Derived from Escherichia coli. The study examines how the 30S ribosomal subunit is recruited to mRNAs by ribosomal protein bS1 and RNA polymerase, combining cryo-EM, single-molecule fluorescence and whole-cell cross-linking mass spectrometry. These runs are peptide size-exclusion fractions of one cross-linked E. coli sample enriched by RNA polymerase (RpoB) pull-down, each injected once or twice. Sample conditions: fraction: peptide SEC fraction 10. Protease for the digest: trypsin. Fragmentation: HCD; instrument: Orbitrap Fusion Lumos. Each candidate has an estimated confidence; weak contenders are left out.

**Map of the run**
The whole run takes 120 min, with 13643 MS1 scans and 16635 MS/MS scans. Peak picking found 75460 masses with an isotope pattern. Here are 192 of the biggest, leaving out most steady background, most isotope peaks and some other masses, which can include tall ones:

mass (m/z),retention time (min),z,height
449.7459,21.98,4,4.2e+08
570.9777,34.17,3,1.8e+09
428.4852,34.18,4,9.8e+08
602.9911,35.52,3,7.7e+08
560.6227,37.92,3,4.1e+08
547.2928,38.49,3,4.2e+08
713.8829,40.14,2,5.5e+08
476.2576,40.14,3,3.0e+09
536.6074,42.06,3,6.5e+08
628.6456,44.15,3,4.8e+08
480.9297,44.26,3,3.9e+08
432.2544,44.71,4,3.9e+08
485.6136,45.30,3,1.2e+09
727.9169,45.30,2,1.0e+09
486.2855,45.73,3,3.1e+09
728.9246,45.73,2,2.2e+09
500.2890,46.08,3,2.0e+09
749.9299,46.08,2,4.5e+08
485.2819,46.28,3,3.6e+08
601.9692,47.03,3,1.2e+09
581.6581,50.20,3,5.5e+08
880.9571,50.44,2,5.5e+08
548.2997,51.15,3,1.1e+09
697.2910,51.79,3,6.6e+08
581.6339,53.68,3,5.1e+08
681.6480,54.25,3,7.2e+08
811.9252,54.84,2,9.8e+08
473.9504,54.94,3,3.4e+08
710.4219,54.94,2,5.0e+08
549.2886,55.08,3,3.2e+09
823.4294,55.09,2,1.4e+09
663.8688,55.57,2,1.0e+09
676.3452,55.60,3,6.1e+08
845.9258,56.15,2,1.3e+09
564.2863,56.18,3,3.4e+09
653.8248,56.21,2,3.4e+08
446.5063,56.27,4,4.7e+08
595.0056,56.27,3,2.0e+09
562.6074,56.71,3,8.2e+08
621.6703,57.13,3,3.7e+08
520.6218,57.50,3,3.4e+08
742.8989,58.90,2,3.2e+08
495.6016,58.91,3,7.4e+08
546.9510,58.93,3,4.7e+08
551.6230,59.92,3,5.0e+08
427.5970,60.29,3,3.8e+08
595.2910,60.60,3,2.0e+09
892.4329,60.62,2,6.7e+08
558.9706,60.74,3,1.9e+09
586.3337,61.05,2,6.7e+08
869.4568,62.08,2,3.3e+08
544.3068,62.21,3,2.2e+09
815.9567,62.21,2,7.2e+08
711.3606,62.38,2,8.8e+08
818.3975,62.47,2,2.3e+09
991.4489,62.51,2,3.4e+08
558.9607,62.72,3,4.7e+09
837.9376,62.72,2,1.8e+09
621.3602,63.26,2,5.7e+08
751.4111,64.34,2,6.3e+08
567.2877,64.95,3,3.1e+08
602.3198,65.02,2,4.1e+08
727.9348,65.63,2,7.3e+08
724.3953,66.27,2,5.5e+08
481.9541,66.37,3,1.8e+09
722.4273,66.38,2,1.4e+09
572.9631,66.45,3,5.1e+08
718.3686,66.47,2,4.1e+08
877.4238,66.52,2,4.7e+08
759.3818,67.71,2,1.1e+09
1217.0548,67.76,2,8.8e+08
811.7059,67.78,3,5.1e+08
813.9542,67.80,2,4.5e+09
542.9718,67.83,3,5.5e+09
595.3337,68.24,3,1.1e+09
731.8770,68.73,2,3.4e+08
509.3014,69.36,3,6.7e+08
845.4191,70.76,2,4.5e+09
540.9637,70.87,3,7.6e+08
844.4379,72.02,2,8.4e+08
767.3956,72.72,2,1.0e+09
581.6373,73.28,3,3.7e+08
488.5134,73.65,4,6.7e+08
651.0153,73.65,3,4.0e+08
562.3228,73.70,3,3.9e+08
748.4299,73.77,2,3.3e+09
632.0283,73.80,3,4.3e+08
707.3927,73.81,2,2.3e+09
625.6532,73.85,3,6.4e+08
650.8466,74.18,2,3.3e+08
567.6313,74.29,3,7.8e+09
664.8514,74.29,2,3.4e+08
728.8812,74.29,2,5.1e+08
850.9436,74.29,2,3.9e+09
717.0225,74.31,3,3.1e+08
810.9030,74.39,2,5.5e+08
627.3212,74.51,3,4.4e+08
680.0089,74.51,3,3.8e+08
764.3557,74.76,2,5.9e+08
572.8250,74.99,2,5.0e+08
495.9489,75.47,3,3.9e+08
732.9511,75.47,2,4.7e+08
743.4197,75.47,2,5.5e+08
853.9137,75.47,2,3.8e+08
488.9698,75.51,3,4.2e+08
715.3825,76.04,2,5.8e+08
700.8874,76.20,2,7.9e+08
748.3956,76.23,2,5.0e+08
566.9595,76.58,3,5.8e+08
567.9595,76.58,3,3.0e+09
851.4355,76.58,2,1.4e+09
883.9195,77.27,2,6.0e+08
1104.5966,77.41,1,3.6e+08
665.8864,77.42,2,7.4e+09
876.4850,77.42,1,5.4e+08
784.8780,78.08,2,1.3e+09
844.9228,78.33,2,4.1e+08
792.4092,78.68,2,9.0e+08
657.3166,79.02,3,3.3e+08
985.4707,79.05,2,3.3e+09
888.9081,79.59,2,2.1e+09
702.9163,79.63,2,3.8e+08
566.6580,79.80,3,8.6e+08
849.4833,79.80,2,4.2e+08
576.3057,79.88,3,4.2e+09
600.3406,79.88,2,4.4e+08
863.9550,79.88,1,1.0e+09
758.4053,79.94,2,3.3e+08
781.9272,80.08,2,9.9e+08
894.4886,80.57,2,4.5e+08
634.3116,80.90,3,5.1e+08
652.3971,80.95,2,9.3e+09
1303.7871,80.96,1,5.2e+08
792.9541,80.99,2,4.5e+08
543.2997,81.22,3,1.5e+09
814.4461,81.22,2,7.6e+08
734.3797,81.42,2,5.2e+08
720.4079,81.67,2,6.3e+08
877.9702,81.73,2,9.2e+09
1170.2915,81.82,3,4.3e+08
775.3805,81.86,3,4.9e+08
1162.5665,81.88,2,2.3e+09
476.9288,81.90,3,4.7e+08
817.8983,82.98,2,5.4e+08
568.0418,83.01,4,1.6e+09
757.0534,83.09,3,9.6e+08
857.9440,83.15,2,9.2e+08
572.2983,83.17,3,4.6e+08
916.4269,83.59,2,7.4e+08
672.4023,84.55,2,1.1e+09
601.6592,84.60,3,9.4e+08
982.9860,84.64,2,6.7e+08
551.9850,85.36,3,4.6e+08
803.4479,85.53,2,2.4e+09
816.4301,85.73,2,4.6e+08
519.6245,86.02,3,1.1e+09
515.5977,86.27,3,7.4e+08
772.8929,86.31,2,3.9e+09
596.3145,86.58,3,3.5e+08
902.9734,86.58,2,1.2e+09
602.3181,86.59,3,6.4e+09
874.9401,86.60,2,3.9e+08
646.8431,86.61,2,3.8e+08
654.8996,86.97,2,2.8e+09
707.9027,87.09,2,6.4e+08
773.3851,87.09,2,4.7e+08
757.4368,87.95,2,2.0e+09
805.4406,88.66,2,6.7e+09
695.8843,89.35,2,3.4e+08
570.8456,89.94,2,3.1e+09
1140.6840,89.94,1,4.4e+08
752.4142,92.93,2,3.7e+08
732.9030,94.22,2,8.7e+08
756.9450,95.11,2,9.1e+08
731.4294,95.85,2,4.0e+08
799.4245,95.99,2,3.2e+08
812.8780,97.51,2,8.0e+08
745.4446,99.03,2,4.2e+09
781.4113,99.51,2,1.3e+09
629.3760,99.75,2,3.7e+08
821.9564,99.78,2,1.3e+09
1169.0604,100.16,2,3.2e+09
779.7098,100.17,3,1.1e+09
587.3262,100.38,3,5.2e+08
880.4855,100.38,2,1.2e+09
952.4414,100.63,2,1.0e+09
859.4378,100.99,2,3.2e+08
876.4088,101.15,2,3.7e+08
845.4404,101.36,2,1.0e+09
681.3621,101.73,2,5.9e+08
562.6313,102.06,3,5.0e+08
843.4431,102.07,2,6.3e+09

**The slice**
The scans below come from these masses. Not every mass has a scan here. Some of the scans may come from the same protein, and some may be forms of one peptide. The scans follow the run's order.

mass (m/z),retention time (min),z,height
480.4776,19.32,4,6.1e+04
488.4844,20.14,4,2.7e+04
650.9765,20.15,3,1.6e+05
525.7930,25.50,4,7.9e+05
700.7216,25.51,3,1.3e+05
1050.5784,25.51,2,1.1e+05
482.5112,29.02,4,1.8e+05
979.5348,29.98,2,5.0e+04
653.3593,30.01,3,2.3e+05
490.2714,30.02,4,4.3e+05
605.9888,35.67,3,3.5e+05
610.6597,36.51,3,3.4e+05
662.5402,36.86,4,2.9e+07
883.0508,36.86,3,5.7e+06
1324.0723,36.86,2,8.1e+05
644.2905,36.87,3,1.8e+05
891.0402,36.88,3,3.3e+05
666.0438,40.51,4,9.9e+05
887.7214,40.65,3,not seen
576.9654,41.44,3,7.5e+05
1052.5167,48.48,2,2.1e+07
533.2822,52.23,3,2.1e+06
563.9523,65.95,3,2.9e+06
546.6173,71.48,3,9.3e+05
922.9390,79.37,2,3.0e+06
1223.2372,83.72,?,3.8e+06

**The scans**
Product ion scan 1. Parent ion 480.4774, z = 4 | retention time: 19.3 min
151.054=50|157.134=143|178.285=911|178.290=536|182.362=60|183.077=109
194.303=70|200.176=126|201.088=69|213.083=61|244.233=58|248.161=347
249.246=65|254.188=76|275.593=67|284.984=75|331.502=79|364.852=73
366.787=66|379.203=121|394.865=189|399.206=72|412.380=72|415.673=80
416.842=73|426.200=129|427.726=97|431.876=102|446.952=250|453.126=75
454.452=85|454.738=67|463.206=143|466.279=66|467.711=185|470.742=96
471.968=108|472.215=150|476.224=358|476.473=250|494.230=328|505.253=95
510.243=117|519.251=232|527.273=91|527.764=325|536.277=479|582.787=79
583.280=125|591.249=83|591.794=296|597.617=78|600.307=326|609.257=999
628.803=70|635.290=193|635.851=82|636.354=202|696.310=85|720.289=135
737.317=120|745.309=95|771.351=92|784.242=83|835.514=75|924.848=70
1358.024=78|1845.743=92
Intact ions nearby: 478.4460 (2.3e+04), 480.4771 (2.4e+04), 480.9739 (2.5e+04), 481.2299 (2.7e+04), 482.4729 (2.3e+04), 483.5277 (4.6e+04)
Fragment annotation: 248.161 y2; 379.203 y3; 494.230 y4; 609.257 y5; 737.317 y6; 431.876 y11^3+; 201.088 b2; 470.742 b9^2+; 527.764 b10^2+; 591.794 b11^2+; 394.865 b11^3+; 591.249 y5-H2O; 720.289 y6-NH3; 183.077 b2-H2O; 519.251 b10-NH3^2+; 582.787 b11-H2O^2+; 583.280 b11-NH3^2+; 476.224 p-NH3^4+; 426.200 int. AEKD[-18.0106]; 476.473 p-NH3^4+ M+1
Proposed sequence: EAAEKD[-18.0106]KVSNQQDDMTK (prob. 30%); or EAAEKDKVS[-18.0106]NQQDDMTK (prob. 30%); or EAAE[-18.0106]KDKVSNQQDDMTK (prob. 25%); or other (prob. 15%)
The doubt is over which residue is modified.

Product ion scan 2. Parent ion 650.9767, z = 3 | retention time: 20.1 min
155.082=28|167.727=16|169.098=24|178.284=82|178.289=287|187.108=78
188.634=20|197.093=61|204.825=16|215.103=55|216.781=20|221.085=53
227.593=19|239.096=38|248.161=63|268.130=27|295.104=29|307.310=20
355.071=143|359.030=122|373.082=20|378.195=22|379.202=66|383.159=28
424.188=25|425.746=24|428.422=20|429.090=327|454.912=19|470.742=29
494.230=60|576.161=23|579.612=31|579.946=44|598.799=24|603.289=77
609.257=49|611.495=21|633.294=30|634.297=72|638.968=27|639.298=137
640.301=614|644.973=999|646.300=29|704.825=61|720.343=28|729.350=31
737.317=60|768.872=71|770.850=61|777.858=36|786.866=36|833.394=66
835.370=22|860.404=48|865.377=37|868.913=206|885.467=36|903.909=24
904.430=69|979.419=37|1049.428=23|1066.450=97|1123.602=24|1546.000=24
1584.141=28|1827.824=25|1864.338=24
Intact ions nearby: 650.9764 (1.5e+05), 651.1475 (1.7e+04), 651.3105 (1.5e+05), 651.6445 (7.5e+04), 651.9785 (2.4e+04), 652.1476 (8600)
Fragment annotation: 248.161 y2; 379.202 y3; 494.230 y4; 609.257 y5; 737.317 y6; 865.377 y7; 979.419 y8; 1066.450 y9; 704.825 y12^2+; 768.872 y13^2+; 833.394 y14^2+; 868.913 y15^2+; 579.612 y15^3+; 904.430 y16^2+; 603.289 y16^3+; 215.103 b2; 885.467 b8; 729.350 b13^2+; 786.866 b14^2+; 424.188 y7-H2O^2+; 1049.428 y9-NH3; 860.404 y15-NH3^2+; 197.093 b2-H2O; 268.130 b3-H2O; 640.301 b6-H2O; 598.799 b11-H2O^2+; 720.343 b13-H2O^2+; 777.858 b14-H2O^2+; 187.108 a2; 644.973 p-H2O^3+; 579.946 y15^3+ M+1
Proposed sequence: E[+14.0157]AAEKDKVSNQQDDMTK (prob. 90%)

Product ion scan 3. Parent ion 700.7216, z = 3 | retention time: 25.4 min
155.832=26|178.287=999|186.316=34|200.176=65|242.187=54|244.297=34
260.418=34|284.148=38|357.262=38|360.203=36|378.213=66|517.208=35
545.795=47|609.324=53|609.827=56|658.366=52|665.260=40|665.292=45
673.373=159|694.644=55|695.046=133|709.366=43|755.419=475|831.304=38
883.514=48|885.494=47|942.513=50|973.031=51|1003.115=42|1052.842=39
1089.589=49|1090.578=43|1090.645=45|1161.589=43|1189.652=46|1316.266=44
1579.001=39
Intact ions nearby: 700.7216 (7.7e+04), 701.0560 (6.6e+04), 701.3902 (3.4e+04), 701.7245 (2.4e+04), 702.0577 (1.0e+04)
Fragment annotation: 658.366 y6; 755.419 y7; 378.213 y7^2+; 883.514 y8; 885.494 b8; 942.513 b9; 1089.589 b10; 609.324 b11^2+; 673.373 b12^2+; 695.046 p-NH3^3+; 609.827 b11^2+ M+1
Proposed sequence: RKGSSLQQGFQKPAQAVNR (prob. 90%)

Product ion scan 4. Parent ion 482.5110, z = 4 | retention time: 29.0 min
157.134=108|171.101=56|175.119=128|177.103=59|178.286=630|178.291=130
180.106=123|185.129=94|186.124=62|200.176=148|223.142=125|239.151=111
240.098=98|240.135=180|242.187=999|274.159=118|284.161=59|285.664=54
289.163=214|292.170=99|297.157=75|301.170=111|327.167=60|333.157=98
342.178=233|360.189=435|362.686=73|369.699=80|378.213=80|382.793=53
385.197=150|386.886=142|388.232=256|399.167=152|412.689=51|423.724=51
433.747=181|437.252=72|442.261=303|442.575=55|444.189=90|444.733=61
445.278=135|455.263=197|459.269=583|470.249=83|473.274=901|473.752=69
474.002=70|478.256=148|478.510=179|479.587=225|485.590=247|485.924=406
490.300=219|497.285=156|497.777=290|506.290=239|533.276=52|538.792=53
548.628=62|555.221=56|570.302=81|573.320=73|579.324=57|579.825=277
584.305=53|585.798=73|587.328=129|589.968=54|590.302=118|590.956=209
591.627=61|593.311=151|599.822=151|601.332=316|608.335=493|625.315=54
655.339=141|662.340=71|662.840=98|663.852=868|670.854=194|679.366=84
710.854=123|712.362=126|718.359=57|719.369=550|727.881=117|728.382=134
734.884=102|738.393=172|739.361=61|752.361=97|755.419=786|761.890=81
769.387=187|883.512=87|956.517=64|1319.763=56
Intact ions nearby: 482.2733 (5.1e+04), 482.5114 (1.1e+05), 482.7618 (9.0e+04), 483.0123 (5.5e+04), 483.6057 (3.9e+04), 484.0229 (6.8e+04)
Compared with scan 3, this peptide measures about 173.13 Da lighter. The peaks in common include scan 3's y7, y7^2+ and y8. Moved by the same mass: scan 3's b8 to 712.362 (b7 here), b9 to 769.387 (b8 here).
Fragment annotation: 175.119 y1; 289.163 y2; 388.232 y3; 459.269 y4; 587.328 y5; 755.419 y7; 378.213 y7^2+; 883.512 y8; 442.261 y8^2+; 506.290 y9^2+; 579.825 y10^2+; 386.886 y10^3+; 608.335 y11^2+; 663.852 y12^2+; 727.881 y13^2+; 485.590 y13^3+; 186.124 b2; 360.189 b4; 473.274 b5; 601.332 b6; 301.170 b6^2+; 712.362 b7; 769.387 b8; 385.197 b8^2+; 670.854 b13^2+; 734.884 b14^2+; 570.302 y5-NH3; 738.393 y7-NH3; 369.699 y7-NH3^2+; 433.747 y8-NH3^2+; 497.777 y9-NH3^2+; 599.822 y11-NH3^2+; 655.339 y12-NH3^2+; 719.369 y13-NH3^2+; 342.178 b4-H2O; 455.263 b5-H2O; 584.305 b6-NH3; 752.361 b8-NH3; 662.340 b13-NH3^2+; 761.890 b15-NH3^2+; 445.278 a5; 478.256 p-NH3^4+; 240.098 int. QQ[-17.0265]; 297.157 int. PAQ; 333.157 int. GFQ; 444.189 int. QQ[-17.0265]GF; 478.510 p-NH3^4+ M+1; 485.924 y13^3+ M+1; 662.840 b13-NH3^2+ M+1; 728.382 y13^2+ M+1
Proposed sequence: KGSSLQQ[-17.0265]GFQKPAQAVNR (prob. 90%)

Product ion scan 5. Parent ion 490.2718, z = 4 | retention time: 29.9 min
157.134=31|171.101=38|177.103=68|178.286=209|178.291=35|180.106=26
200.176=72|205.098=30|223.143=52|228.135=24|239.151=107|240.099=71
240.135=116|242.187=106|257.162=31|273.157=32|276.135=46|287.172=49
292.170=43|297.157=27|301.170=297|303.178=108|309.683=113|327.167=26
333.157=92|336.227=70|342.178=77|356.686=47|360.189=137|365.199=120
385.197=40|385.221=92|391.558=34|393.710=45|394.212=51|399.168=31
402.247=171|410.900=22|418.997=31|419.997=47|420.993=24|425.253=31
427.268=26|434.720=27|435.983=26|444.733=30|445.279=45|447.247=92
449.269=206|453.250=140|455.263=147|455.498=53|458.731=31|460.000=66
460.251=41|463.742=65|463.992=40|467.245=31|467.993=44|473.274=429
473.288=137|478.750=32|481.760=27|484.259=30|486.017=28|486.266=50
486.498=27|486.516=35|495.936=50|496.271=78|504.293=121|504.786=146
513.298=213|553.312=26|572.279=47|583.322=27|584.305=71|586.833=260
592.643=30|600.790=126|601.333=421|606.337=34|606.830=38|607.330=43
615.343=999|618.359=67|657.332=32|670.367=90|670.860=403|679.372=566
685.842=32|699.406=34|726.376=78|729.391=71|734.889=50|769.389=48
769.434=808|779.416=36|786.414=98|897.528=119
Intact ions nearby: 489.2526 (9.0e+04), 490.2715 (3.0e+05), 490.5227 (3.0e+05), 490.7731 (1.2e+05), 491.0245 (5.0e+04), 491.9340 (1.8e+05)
Against scan 4, this peptide measures about 31.04 Da heavier. Shared peaks include that scan's b4, b5, b6 and b6^2+.
Fragment annotation: 303.178 y2; 402.247 y3; 473.288 y4; 769.434 y7; 385.221 y7^2+; 897.528 y8; 449.269 y8^2+; 513.298 y9^2+; 586.833 y10^2+; 391.558 y10^3+; 615.343 y11^2+; 273.157 b3; 360.189 b4; 473.274 b5; 601.333 b6; 301.170 b6^2+; 729.391 b7; 365.199 b7^2+; 786.414 b8; 393.710 b8^2+; 467.245 b9^2+; 679.372 b13^2+; 453.250 b13^3+; 495.936 b14^3+; 504.786 y9-NH3^2+; 606.830 y11-NH3^2+; 342.178 b4-H2O; 455.263 b5-H2O; 228.135 b5-H2O^2+; 583.322 b6-H2O; 584.305 b6-NH3; 356.686 b7-NH3^2+; 769.389 b8-NH3; 385.197 b8-NH3^2+; 458.731 b9-NH3^2+; 670.367 b13-H2O^2+; 670.860 b13-NH3^2+; 734.889 b14-NH3^2+; 445.279 a5; 486.017 p-NH3^4+; 177.103 int. GF-CO; 205.098 int. GF; 257.162 int. QK; 276.135 int. FQ; 297.157 int. PAQ; 333.157 int. QGF; 425.253 int. QKPA; 486.266 p-NH3^4+ M+1; 486.516 p-NH3^4+ M+2; 496.271 b14^3+ M+1; 607.330 y11-NH3^2+ M+1
Proposed sequence: KGSSLQQGFQKPAQAVNR[+14.0157] (prob. 90%)

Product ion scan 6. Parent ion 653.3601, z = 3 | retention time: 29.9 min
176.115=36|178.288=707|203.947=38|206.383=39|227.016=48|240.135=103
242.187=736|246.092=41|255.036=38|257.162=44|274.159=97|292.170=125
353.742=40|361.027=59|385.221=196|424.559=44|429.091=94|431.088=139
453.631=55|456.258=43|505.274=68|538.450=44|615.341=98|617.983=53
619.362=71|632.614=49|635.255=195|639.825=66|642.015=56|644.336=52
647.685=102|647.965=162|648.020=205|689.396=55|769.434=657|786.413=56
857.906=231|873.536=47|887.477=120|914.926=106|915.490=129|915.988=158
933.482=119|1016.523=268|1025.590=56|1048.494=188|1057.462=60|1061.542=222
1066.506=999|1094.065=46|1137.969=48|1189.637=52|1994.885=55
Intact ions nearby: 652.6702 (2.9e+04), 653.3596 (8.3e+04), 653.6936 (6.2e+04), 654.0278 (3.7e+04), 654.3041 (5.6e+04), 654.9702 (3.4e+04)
Fragment annotation: 769.434 y7; 385.221 y7^2+; 1025.590 y9; 615.341 y11^2+; 915.490 y17^2+; 786.413 b8; 933.482 b9; 1061.542 b10; 1189.637 b11; 456.258 y4-NH3; 647.685 p-NH3^3+; 648.020 p-NH3^3+ M+1; 915.988 y17^2+ M+1
Proposed sequence: KGSSLQQGFQKPAQAVNR[+14.0157] (prob. 35%); or other (prob. 65%)

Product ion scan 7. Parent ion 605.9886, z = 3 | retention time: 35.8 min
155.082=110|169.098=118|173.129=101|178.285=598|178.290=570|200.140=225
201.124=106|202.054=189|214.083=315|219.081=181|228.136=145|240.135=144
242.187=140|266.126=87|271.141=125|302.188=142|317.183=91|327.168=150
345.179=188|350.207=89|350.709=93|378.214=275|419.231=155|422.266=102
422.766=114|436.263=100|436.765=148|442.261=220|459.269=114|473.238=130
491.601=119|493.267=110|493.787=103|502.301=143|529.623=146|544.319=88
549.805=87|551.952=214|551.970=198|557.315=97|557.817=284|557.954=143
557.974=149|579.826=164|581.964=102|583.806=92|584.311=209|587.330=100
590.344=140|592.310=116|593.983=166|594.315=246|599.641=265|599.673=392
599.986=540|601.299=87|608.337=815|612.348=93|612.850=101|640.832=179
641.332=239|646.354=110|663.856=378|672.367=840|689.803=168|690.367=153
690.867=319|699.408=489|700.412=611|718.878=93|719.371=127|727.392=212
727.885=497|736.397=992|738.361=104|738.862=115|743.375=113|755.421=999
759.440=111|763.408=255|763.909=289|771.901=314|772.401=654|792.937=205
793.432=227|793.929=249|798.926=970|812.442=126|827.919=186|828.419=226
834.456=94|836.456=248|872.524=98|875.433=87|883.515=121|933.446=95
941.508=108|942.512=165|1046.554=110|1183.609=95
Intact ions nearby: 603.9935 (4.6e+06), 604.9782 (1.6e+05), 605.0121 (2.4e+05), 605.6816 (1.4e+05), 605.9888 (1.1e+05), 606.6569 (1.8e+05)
Against scan 3, the neutral mass is about 284.20 Da lighter. Recurring here: that scan's y7, y7^2+ and y8. Moved by the same mass: that scan's b8 to 601.299 (b6 here).
Fragment annotation: 459.269 y4; 587.330 y5; 755.421 y7; 378.214 y7^2+; 883.515 y8; 442.261 y8^2+; 579.826 y10^2+; 608.337 y11^2+; 672.367 y12^2+; 736.397 y13^2+; 792.937 y14^2+; 836.456 y15^2+; 557.974 y15^3+; 345.179 b4; 473.238 b5; 601.299 b6; 933.446 b9; 663.856 y12-NH3^2+; 727.885 y13-NH3^2+; 214.083 b3-H2O; 327.168 b4-H2O; 317.183 a4; 599.986 p-H2O^3+; 271.141 int. AQA; 793.432 y14^2+ M+1; 793.929 y14^2+ M+2
Proposed sequence: GSSLQQGFQKPAQAVNR (prob. 99%)

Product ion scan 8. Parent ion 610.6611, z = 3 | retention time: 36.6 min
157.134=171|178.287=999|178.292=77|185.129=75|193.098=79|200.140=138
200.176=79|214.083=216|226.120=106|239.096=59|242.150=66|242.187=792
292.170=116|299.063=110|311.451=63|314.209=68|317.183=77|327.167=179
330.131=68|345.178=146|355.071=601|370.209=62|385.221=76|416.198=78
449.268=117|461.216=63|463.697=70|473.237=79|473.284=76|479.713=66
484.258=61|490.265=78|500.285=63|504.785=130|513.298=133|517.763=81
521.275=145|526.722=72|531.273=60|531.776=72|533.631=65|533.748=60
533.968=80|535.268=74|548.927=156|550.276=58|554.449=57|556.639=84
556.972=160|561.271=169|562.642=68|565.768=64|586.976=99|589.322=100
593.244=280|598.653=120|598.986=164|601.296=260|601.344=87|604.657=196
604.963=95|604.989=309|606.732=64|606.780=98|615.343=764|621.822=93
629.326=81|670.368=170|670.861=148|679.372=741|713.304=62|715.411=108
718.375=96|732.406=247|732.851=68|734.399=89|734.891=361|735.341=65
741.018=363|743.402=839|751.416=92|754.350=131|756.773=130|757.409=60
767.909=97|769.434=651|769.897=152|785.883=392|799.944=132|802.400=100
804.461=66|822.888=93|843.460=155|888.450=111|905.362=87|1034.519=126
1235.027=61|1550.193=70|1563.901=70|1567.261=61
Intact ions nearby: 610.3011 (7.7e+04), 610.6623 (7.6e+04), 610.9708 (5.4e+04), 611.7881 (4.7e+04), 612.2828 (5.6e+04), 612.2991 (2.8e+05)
Against scan 7, this peptide measures about 14.02 Da heavier. The peaks in common include that scan's b4, b5 and b6. Shifted by that mass, divided by the ion's charge: that scan's y4 to 473.284, y5 to 601.344, y7 to 769.434, y7^2+ to 385.221, y8^2+ to 449.268.
Fragment annotation: 473.284 y4; 601.344 y5; 769.434 y7; 385.221 y7^2+; 449.268 y8^2+; 513.298 y9^2+; 615.343 y11^2+; 679.372 y12^2+; 743.402 y13^2+; 799.944 y14^2+; 533.631 y14^3+; 843.460 y15^2+; 562.642 y15^3+; 345.178 b4; 473.237 b5; 601.296 b6; 531.273 b10^2+; 504.785 y9-NH3^2+; 670.861 y12-NH3^2+; 734.891 y13-NH3^2+; 214.083 b3-H2O; 327.167 b4-H2O; 317.183 a4; 604.657 p-H2O^3+; 604.989 p-NH3^3+; 370.209 int. LQQ; 461.216 int. QQGF; 531.776 b10^2+ M+1; 533.968 y14^3+ M+1
Proposed sequence: GSSLQQGFQKPAQAVNR[+14.0157] (prob. 85%); or other (prob. 15%)

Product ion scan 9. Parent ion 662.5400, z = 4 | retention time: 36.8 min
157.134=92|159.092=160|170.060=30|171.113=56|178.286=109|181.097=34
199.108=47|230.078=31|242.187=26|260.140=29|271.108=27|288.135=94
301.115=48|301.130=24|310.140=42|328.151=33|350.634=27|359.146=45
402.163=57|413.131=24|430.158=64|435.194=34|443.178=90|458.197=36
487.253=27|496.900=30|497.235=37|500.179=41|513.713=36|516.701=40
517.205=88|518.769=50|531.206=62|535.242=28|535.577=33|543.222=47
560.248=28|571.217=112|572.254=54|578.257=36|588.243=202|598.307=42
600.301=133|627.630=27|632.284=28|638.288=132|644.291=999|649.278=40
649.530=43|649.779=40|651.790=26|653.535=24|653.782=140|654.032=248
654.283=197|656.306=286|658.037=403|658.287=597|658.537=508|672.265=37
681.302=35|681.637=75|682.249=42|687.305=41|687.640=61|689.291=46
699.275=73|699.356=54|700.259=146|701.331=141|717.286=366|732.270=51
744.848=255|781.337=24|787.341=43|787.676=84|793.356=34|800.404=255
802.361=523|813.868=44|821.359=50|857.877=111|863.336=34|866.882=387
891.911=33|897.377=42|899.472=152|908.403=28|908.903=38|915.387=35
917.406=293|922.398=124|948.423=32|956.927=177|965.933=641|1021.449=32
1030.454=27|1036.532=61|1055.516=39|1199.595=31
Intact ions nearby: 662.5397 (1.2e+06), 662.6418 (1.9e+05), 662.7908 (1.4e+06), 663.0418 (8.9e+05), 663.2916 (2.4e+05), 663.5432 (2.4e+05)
Fragment annotation: 598.307 y5; 699.356 y6; 800.404 y7; 899.472 y8; 1036.532 y9; 518.769 y9^2+; 1199.595 y10; 600.301 y10^2+; 701.331 y12^2+; 744.848 y13^2+; 496.900 y13^3+; 802.361 y14^2+; 535.242 y14^3+; 866.882 y15^2+; 578.257 y15^3+; 917.406 y16^2+; 965.933 y17^2+; 644.291 y17^3+; 1030.454 y18^2+; 687.305 y18^3+; 787.341 y21^3+; 288.135 b2; 517.205 b4; 588.243 b5; 717.286 b6; 915.387 b8; 793.356 y14-H2O^2+; 857.877 y15-H2O^2+; 908.403 y16-H2O^2+; 956.927 y17-H2O^2+; 1021.449 y18-H2O^2+; 500.179 b4-NH3; 571.217 b5-NH3; 699.275 b6-H2O; 700.259 b6-NH3; 897.377 b8-H2O; 260.140 a2; 560.248 a5; 689.291 a6; 658.037 p-H2O^4+; 658.287 p-NH3^4+; 171.113 int. PT-CO; 181.097 int. PT-H2O; 199.108 int. PT; 230.078 int. DN; 301.115 int. DNA; 301.130 int. YH; 310.140 int. EPT-H2O; 328.151 int. EPT; 402.163 int. TDNA; 430.158 int. DNAE; 443.178 int. PTED; 159.092 immonium W; 497.235 y13^3+ M+1; 535.577 y14^3+ M+1; 658.537 p-NH3^4+ M+1; 687.640 y18^3+ M+1; 787.676 y21^3+ M+1; 908.903 y16-H2O^2+ M+1
Proposed sequence: WTDNAEPTEDSSDYHVTTSQHAR (prob. 99%)

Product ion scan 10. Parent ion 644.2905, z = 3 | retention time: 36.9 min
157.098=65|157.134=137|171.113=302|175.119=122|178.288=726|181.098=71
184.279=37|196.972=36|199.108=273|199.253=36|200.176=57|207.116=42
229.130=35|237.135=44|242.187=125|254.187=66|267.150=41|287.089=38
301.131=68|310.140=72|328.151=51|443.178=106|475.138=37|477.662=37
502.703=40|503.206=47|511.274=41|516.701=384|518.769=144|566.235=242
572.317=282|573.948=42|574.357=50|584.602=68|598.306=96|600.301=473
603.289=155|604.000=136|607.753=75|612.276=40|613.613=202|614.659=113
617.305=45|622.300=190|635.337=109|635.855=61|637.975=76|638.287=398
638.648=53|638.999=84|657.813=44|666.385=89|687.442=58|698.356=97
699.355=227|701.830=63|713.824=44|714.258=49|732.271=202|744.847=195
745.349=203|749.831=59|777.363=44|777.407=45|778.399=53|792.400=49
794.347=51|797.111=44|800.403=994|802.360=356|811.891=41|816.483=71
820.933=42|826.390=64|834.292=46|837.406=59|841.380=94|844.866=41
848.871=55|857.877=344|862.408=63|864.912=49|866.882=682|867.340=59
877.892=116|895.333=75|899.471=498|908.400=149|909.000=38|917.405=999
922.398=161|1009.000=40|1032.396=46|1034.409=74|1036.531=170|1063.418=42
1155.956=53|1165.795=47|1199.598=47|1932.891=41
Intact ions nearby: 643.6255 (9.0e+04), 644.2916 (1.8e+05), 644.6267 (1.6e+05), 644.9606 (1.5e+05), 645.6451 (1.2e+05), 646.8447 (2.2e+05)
Against scan 9, the neutral mass is about 716.28 Da lighter. Shared peaks include scan 9's y9, y9^2+, y10, y10^2+, y13^2+, y14^2+, y15^2+ and y16^2+. Shifted by that mass: scan 9's b8 to 199.108 (b2 here).
Fragment annotation: 175.119 y1; 511.274 y4; 598.306 y5; 699.355 y6; 800.403 y7; 899.471 y8; 1036.531 y9; 518.769 y9^2+; 1199.598 y10; 600.301 y10^2+; 657.813 y11^2+; 744.847 y13^2+; 802.360 y14^2+; 866.882 y15^2+; 917.405 y16^2+; 199.108 b2; 328.151 b3; 443.178 b4; 732.271 b7; 895.333 b8; 1032.396 b9; 516.701 b9^2+; 566.235 b10^2+; 229.130 y2-NH3; 857.877 y15-H2O^2+; 908.400 y16-H2O^2+; 181.098 b2-H2O; 310.140 b3-H2O; 714.258 b7-H2O; 607.753 b11-H2O^2+; 171.113 a2; 867.340 a8; 638.287 p-H2O^3+; 237.135 int. HV; 301.131 int. YH; 745.349 y13^2+ M+1
Proposed sequence: PTEDSSDYHVTTSQHAR (prob. 99%)

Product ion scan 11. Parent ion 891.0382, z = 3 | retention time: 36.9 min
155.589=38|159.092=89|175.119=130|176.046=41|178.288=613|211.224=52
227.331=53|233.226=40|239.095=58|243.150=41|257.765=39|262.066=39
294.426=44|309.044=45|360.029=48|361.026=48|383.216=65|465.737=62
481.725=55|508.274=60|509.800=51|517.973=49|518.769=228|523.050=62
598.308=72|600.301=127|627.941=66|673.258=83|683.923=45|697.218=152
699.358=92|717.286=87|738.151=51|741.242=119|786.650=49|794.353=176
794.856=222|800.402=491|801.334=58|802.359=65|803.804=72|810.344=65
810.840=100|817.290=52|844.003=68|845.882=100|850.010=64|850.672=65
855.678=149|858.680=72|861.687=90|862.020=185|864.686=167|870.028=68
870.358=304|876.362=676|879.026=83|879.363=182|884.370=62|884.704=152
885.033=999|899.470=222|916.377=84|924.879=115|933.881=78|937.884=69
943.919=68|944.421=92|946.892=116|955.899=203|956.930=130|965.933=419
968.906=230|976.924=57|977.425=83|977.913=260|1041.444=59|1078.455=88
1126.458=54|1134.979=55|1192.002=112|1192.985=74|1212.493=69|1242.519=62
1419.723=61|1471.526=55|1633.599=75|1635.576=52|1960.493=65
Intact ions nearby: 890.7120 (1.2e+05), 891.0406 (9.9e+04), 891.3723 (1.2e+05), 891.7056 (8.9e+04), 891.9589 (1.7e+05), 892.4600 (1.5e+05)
Against scan 9, the neutral mass is about 23.96 Da heavier. The peaks in common include that scan's y5, y6, y7, y8, y9^2+, y10^2+, y14^2+ and y17^2+. Moved by the same mass: scan 9's b6 to 741.242.
Fragment annotation: 175.119 y1; 383.216 y3; 598.308 y5; 699.358 y6; 800.402 y7; 899.470 y8; 518.769 y9^2+; 600.301 y10^2+; 802.359 y14^2+; 965.933 y17^2+; 1134.979 y20^2+; 741.242 b6; 1635.576 b14; 956.930 y17-H2O^2+; 1126.458 y20-NH3^2+; 885.033 p-H2O^3+; 159.092 immonium W
Proposed sequence: WTDNAEPTEDSSDYHVTTSQHAR with an aluminium ion in place of three protons (+23.958 Da) (unlocalised) (prob. 90%)

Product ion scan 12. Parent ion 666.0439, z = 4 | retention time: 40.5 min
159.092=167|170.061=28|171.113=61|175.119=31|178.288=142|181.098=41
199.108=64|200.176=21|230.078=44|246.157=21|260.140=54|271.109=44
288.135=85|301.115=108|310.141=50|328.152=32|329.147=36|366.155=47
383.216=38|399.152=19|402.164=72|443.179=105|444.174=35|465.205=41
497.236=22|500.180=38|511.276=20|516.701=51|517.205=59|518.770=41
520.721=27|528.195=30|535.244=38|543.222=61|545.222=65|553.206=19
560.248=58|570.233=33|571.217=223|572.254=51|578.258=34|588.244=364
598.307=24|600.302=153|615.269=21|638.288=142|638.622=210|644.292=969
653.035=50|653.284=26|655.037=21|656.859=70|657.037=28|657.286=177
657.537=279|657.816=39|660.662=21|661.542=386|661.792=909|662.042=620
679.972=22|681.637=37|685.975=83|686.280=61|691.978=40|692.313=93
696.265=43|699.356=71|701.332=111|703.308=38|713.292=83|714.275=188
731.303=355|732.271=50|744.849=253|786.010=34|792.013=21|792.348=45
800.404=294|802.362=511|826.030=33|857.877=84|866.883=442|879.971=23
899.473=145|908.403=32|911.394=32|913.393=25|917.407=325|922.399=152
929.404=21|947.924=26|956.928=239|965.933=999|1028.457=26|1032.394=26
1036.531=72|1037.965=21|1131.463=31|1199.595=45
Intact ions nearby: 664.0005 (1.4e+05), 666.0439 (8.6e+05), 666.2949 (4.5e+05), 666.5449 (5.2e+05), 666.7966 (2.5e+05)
Relative to scan 9, the neutral mass is about 14.02 Da heavier. Recurring here: scan 9's y13^2+, y14^2+, y14^3+, y15^2+, y15^3+, y16^2+, y17^2+ and y17^3+. Moved by the same mass, divided by the ion's charge: that scan's b6 to 731.303, b8 to 929.404, y18^3+ to 691.978, y21^3+ to 792.013.
Fragment annotation: 175.119 y1; 246.157 y2; 383.216 y3; 511.276 y4; 598.307 y5; 699.356 y6; 800.404 y7; 899.473 y8; 1036.531 y9; 518.770 y9^2+; 1199.595 y10; 600.302 y10^2+; 657.816 y11^2+; 701.332 y12^2+; 744.849 y13^2+; 802.362 y14^2+; 535.244 y14^3+; 866.883 y15^2+; 578.258 y15^3+; 917.407 y16^2+; 965.933 y17^2+; 644.292 y17^3+; 691.978 y18^3+; 792.013 y21^3+; 288.135 b2; 517.205 b4; 588.244 b5; 731.303 b6; 929.404 b8; 857.877 y15-H2O^2+; 908.403 y16-H2O^2+; 956.928 y17-H2O^2+; 1028.457 y18-H2O^2+; 500.180 b4-NH3; 570.233 b5-H2O; 571.217 b5-NH3; 713.292 b6-H2O; 714.275 b6-NH3; 911.394 b8-H2O; 1131.463 b20-NH3^2+; 260.140 a2; 560.248 a5; 703.308 a6; 661.542 p-H2O^4+; 661.792 p-NH3^4+; 171.113 int. PT-CO; 181.098 int. PT-H2O; 199.108 int. PT; 230.078 int. DN; 301.115 int. DNA; 310.141 int. PTE-H2O; 328.152 int. PTE; 329.147 int. NAE[+14.0157]; 402.164 int. TDNA; 443.179 int. PTED; 444.174 int. DNAE[+14.0157]; 159.092 immonium W; 662.042 p-NH3^4+ M+1; 692.313 y18^3+ M+1; 792.348 y21^3+ M+1
Proposed sequence: WTDNAE[+14.0157]PTEDSSDYHVTTSQHAR (prob. 90%)

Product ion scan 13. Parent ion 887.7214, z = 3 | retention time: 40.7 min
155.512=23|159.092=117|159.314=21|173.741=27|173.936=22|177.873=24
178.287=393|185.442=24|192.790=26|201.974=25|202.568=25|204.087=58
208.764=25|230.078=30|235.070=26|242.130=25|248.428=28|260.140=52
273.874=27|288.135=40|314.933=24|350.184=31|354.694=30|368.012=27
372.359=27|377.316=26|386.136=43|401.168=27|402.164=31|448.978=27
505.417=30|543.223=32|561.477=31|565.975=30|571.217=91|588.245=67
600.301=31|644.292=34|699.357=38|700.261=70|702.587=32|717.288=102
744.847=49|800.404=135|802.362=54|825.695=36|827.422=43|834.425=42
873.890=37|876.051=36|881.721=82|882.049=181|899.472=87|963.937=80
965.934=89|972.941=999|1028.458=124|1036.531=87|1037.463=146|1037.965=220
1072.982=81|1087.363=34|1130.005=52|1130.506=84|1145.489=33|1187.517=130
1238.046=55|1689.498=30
The same neutral mass as scan 12, at another charge and at about the same time. A modification may sit on another residue here, which would move the fragments between the two sites. Recurring here: scan 12's b5, y6, y7, y8, y9, y10^2+, y13^2+ and y14^2+.
Fragment annotation: 699.357 y6; 350.184 y6^2+; 800.404 y7; 899.472 y8; 1036.531 y9; 600.301 y10^2+; 744.847 y13^2+; 802.362 y14^2+; 873.890 y15^2+; 972.941 y17^2+; 1037.463 y18^2+; 1072.982 y19^2+; 1130.005 y20^2+; 1187.517 y21^2+; 1238.046 y22^2+; 825.695 y22^3+; 288.135 b2; 588.245 b5; 717.288 b6; 963.937 y17-H2O^2+; 1028.458 y18-H2O^2+; 571.217 b5-NH3; 700.261 b6-NH3; 260.140 a2; 881.721 p-H2O^3+; 882.049 p-NH3^3+; 230.078 int. DN; 402.164 int. TDNA; 159.092 immonium W; 1037.965 y18^2+ M+1; 1130.506 y20^2+ M+1
Proposed sequence: WTDNAEPTE[+14.0157]DSSDYHVTTSQHAR (prob. 85%); or other (prob. 15%)

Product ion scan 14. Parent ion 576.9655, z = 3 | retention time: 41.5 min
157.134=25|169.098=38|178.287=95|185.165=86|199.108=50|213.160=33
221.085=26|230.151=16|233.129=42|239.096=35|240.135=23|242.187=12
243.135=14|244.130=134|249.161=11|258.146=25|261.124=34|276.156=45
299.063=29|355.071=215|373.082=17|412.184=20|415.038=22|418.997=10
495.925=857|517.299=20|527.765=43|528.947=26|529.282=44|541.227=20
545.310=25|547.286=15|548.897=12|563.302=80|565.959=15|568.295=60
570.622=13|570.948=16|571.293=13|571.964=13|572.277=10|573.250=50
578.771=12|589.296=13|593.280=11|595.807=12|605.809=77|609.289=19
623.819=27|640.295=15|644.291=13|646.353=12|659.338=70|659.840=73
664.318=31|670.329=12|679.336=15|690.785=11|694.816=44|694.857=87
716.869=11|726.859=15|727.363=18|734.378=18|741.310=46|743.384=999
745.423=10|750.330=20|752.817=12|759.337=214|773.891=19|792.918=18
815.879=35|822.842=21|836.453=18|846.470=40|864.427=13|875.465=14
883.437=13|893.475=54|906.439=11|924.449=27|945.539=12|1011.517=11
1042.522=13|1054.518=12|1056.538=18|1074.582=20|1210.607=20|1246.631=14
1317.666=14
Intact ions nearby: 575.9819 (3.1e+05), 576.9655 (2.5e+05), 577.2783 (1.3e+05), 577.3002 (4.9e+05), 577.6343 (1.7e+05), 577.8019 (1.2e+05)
Fragment annotation: 276.156 y2; 547.286 y4; 646.353 y5; 745.423 y6; 846.470 y7; 945.539 y8; 1074.582 y9; 1246.631 y11; 623.819 y11^2+; 1317.666 y12; 659.338 y12^2+; 694.857 y13^2+; 743.384 y14^2+; 495.925 y14^3+; 792.918 y15^2+; 528.947 y15^3+; 244.130 b3; 258.146 y2-H2O; 734.378 y14-H2O^2+; 571.293 p-NH3^3+; 240.135 int. PAA; 412.184 int. PAAGD; 541.227 int. PAAGDE; 529.282 y15^3+ M+1; 659.840 y12^2+ M+1
Proposed sequence: SGVPAAGDEVTVVRDEK (prob. 99%)

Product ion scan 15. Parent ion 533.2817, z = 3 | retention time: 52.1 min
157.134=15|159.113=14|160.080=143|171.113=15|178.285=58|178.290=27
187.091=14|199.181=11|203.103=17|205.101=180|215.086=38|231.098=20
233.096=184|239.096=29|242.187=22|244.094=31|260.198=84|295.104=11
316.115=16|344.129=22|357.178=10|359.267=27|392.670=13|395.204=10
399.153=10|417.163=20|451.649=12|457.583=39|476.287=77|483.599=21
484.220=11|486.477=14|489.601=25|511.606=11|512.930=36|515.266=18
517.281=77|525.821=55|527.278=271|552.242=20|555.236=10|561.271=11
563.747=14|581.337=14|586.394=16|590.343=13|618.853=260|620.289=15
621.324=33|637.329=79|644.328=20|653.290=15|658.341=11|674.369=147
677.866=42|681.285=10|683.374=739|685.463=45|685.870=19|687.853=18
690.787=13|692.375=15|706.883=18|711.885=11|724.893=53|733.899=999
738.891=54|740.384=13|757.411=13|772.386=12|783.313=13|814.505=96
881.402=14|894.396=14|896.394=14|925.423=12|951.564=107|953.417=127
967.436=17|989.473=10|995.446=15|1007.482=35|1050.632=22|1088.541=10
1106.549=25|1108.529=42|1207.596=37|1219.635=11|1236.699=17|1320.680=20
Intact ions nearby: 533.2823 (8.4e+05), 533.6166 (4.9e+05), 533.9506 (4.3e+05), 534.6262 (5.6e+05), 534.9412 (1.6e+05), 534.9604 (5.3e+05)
Fragment annotation: 260.198 y2; 359.267 y3; 586.394 y5; 685.463 y6; 814.505 y7; 951.564 y8; 476.287 y8^2+; 1050.632 y9; 525.821 y9^2+; 590.343 y10^2+; 1236.699 y11; 618.853 y11^2+; 683.374 y12^2+; 733.899 y13^2+; 489.601 y13^3+; 233.096 b2; 392.670 b7^2+; 563.747 b10^2+; 620.289 b11^2+; 242.187 y2-H2O; 581.337 y10-H2O^2+; 674.369 y12-H2O^2+; 724.893 y13-H2O^2+; 215.086 b2-H2O; 344.129 b3-H2O; 555.236 b10-NH3^2+; 205.101 a2; 527.278 p-H2O^3+; 203.103 int. TE-CO; 231.098 int. TE; 316.115 int. EGE; 417.163 int. TEGE
Proposed sequence: MTEGEVHEVNIVLK (prob. 99%)

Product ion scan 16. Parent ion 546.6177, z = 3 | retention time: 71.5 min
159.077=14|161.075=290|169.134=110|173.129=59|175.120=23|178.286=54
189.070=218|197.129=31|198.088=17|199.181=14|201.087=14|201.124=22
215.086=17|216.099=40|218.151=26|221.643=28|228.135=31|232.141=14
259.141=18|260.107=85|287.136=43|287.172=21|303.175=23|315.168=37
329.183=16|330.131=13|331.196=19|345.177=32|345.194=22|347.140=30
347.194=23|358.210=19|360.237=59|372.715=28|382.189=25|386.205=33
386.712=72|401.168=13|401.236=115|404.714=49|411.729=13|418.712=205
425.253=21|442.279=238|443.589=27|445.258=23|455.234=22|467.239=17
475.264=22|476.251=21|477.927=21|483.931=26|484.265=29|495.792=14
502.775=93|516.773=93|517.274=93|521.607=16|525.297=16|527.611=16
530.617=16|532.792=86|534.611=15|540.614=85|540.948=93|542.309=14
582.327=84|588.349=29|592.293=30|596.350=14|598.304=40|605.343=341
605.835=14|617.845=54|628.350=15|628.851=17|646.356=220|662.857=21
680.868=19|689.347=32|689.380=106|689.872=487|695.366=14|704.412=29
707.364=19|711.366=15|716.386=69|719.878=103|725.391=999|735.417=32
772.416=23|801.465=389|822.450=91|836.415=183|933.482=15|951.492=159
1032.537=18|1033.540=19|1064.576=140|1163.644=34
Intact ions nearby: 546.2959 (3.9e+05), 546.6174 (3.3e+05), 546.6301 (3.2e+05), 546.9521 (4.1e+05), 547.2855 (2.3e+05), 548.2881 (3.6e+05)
Fragment annotation: 175.120 y1; 232.141 y2; 360.237 y3; 475.264 y4; 588.349 y5; 735.417 y6; 822.450 y7; 411.729 y7^2+; 951.492 y8; 476.251 y8^2+; 1064.576 y9; 532.792 y9^2+; 1163.644 y10; 582.327 y10^2+; 617.845 y11^2+; 646.356 y12^2+; 689.872 y13^2+; 725.391 y14^2+; 483.931 y14^3+; 527.611 y15^3+; 189.070 b2; 260.107 b3; 347.140 b4; 933.482 y8-H2O; 680.868 y13-H2O^2+; 716.386 y14-H2O^2+; 161.075 a2; 540.614 p-H2O^3+; 159.077 int. AS; 198.088 int. ASG-H2O; 216.099 int. ASG; 228.135 int. GAV; 287.136 int. ASGA; 315.168 int. SGAV; 484.265 y14^3+ M+1; 540.948 p-H2O^3+ M+1
Proposed sequence: GMASGAVIESFLDKGR (prob. 99%)
Likely co-fragmented peptide: FPHPPLM[+15.9949]PVYPVAR (3+, m/z 546.30): 382.189 b3; 442.279 y4; 605.343 y5; 689.380 b6; 704.412 y6; 801.465 y7; 836.415 b7; 1032.537 b9

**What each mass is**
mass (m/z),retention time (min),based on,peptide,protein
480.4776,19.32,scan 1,EAAEKD[-18.0106]KVSNQQDDMTK (site uncertain),infB
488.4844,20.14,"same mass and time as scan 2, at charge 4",E[+14.0157]AAEKDKVSNQQDDMTK,infB
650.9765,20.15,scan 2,E[+14.0157]AAEKDKVSNQQDDMTK,infB
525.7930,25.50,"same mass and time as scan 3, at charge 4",RKGSSLQQGFQKPAQAVNR,infB
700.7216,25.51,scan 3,RKGSSLQQGFQKPAQAVNR,infB
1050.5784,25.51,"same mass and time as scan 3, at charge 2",RKGSSLQQGFQKPAQAVNR,infB
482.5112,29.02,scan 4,KGSSLQQ[-17.0265]GFQKPAQAVNR,infB
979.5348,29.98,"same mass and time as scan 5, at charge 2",KGSSLQQGFQKPAQAVNR[+14.0157],infB
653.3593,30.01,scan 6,KGSSLQQGFQKPAQAVNR[+14.0157] (only a guess),"infB, if the peptide is right"
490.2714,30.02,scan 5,KGSSLQQGFQKPAQAVNR[+14.0157],infB
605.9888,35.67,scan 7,GSSLQQGFQKPAQAVNR,infB
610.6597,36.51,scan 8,GSSLQQGFQKPAQAVNR[+14.0157],infB
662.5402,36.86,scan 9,WTDNAEPTEDSSDYHVTTSQHAR,infB
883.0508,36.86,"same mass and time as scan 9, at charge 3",WTDNAEPTEDSSDYHVTTSQHAR,infB
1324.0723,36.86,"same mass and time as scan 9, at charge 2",WTDNAEPTEDSSDYHVTTSQHAR,infB
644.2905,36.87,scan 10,PTEDSSDYHVTTSQHAR,infB
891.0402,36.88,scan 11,"WTDNAEPTEDSSDYHVTTSQHAR, carrying an aluminium ion in place of three protons (+23.958 Da) at an undetermined site",infB
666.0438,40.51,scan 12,WTDNAE[+14.0157]PTEDSSDYHVTTSQHAR,infB
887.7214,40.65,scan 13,WTDNAEPTE[+14.0157]DSSDYHVTTSQHAR,infB
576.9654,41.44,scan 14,SGVPAAGDEVTVVRDEK,infB
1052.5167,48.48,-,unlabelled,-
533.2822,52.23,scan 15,MTEGEVHEVNIVLK,infB
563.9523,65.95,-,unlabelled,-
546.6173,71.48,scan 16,GMASGAVIESFLDKGR,infB
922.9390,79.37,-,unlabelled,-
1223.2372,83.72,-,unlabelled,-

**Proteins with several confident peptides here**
- Scans 1, 2, 3, 4, 5, 7, 8, 9, 10, 11, 12, 13, 14, 15 and 16: 9 peptides of Translation initiation factor IF-2 (infB, P0A706). These scans cover residues 151-167, 215-237, 290-308, 563-578, 632-648 and 681-694 of its 890 residues. Scan 6 may belong here too.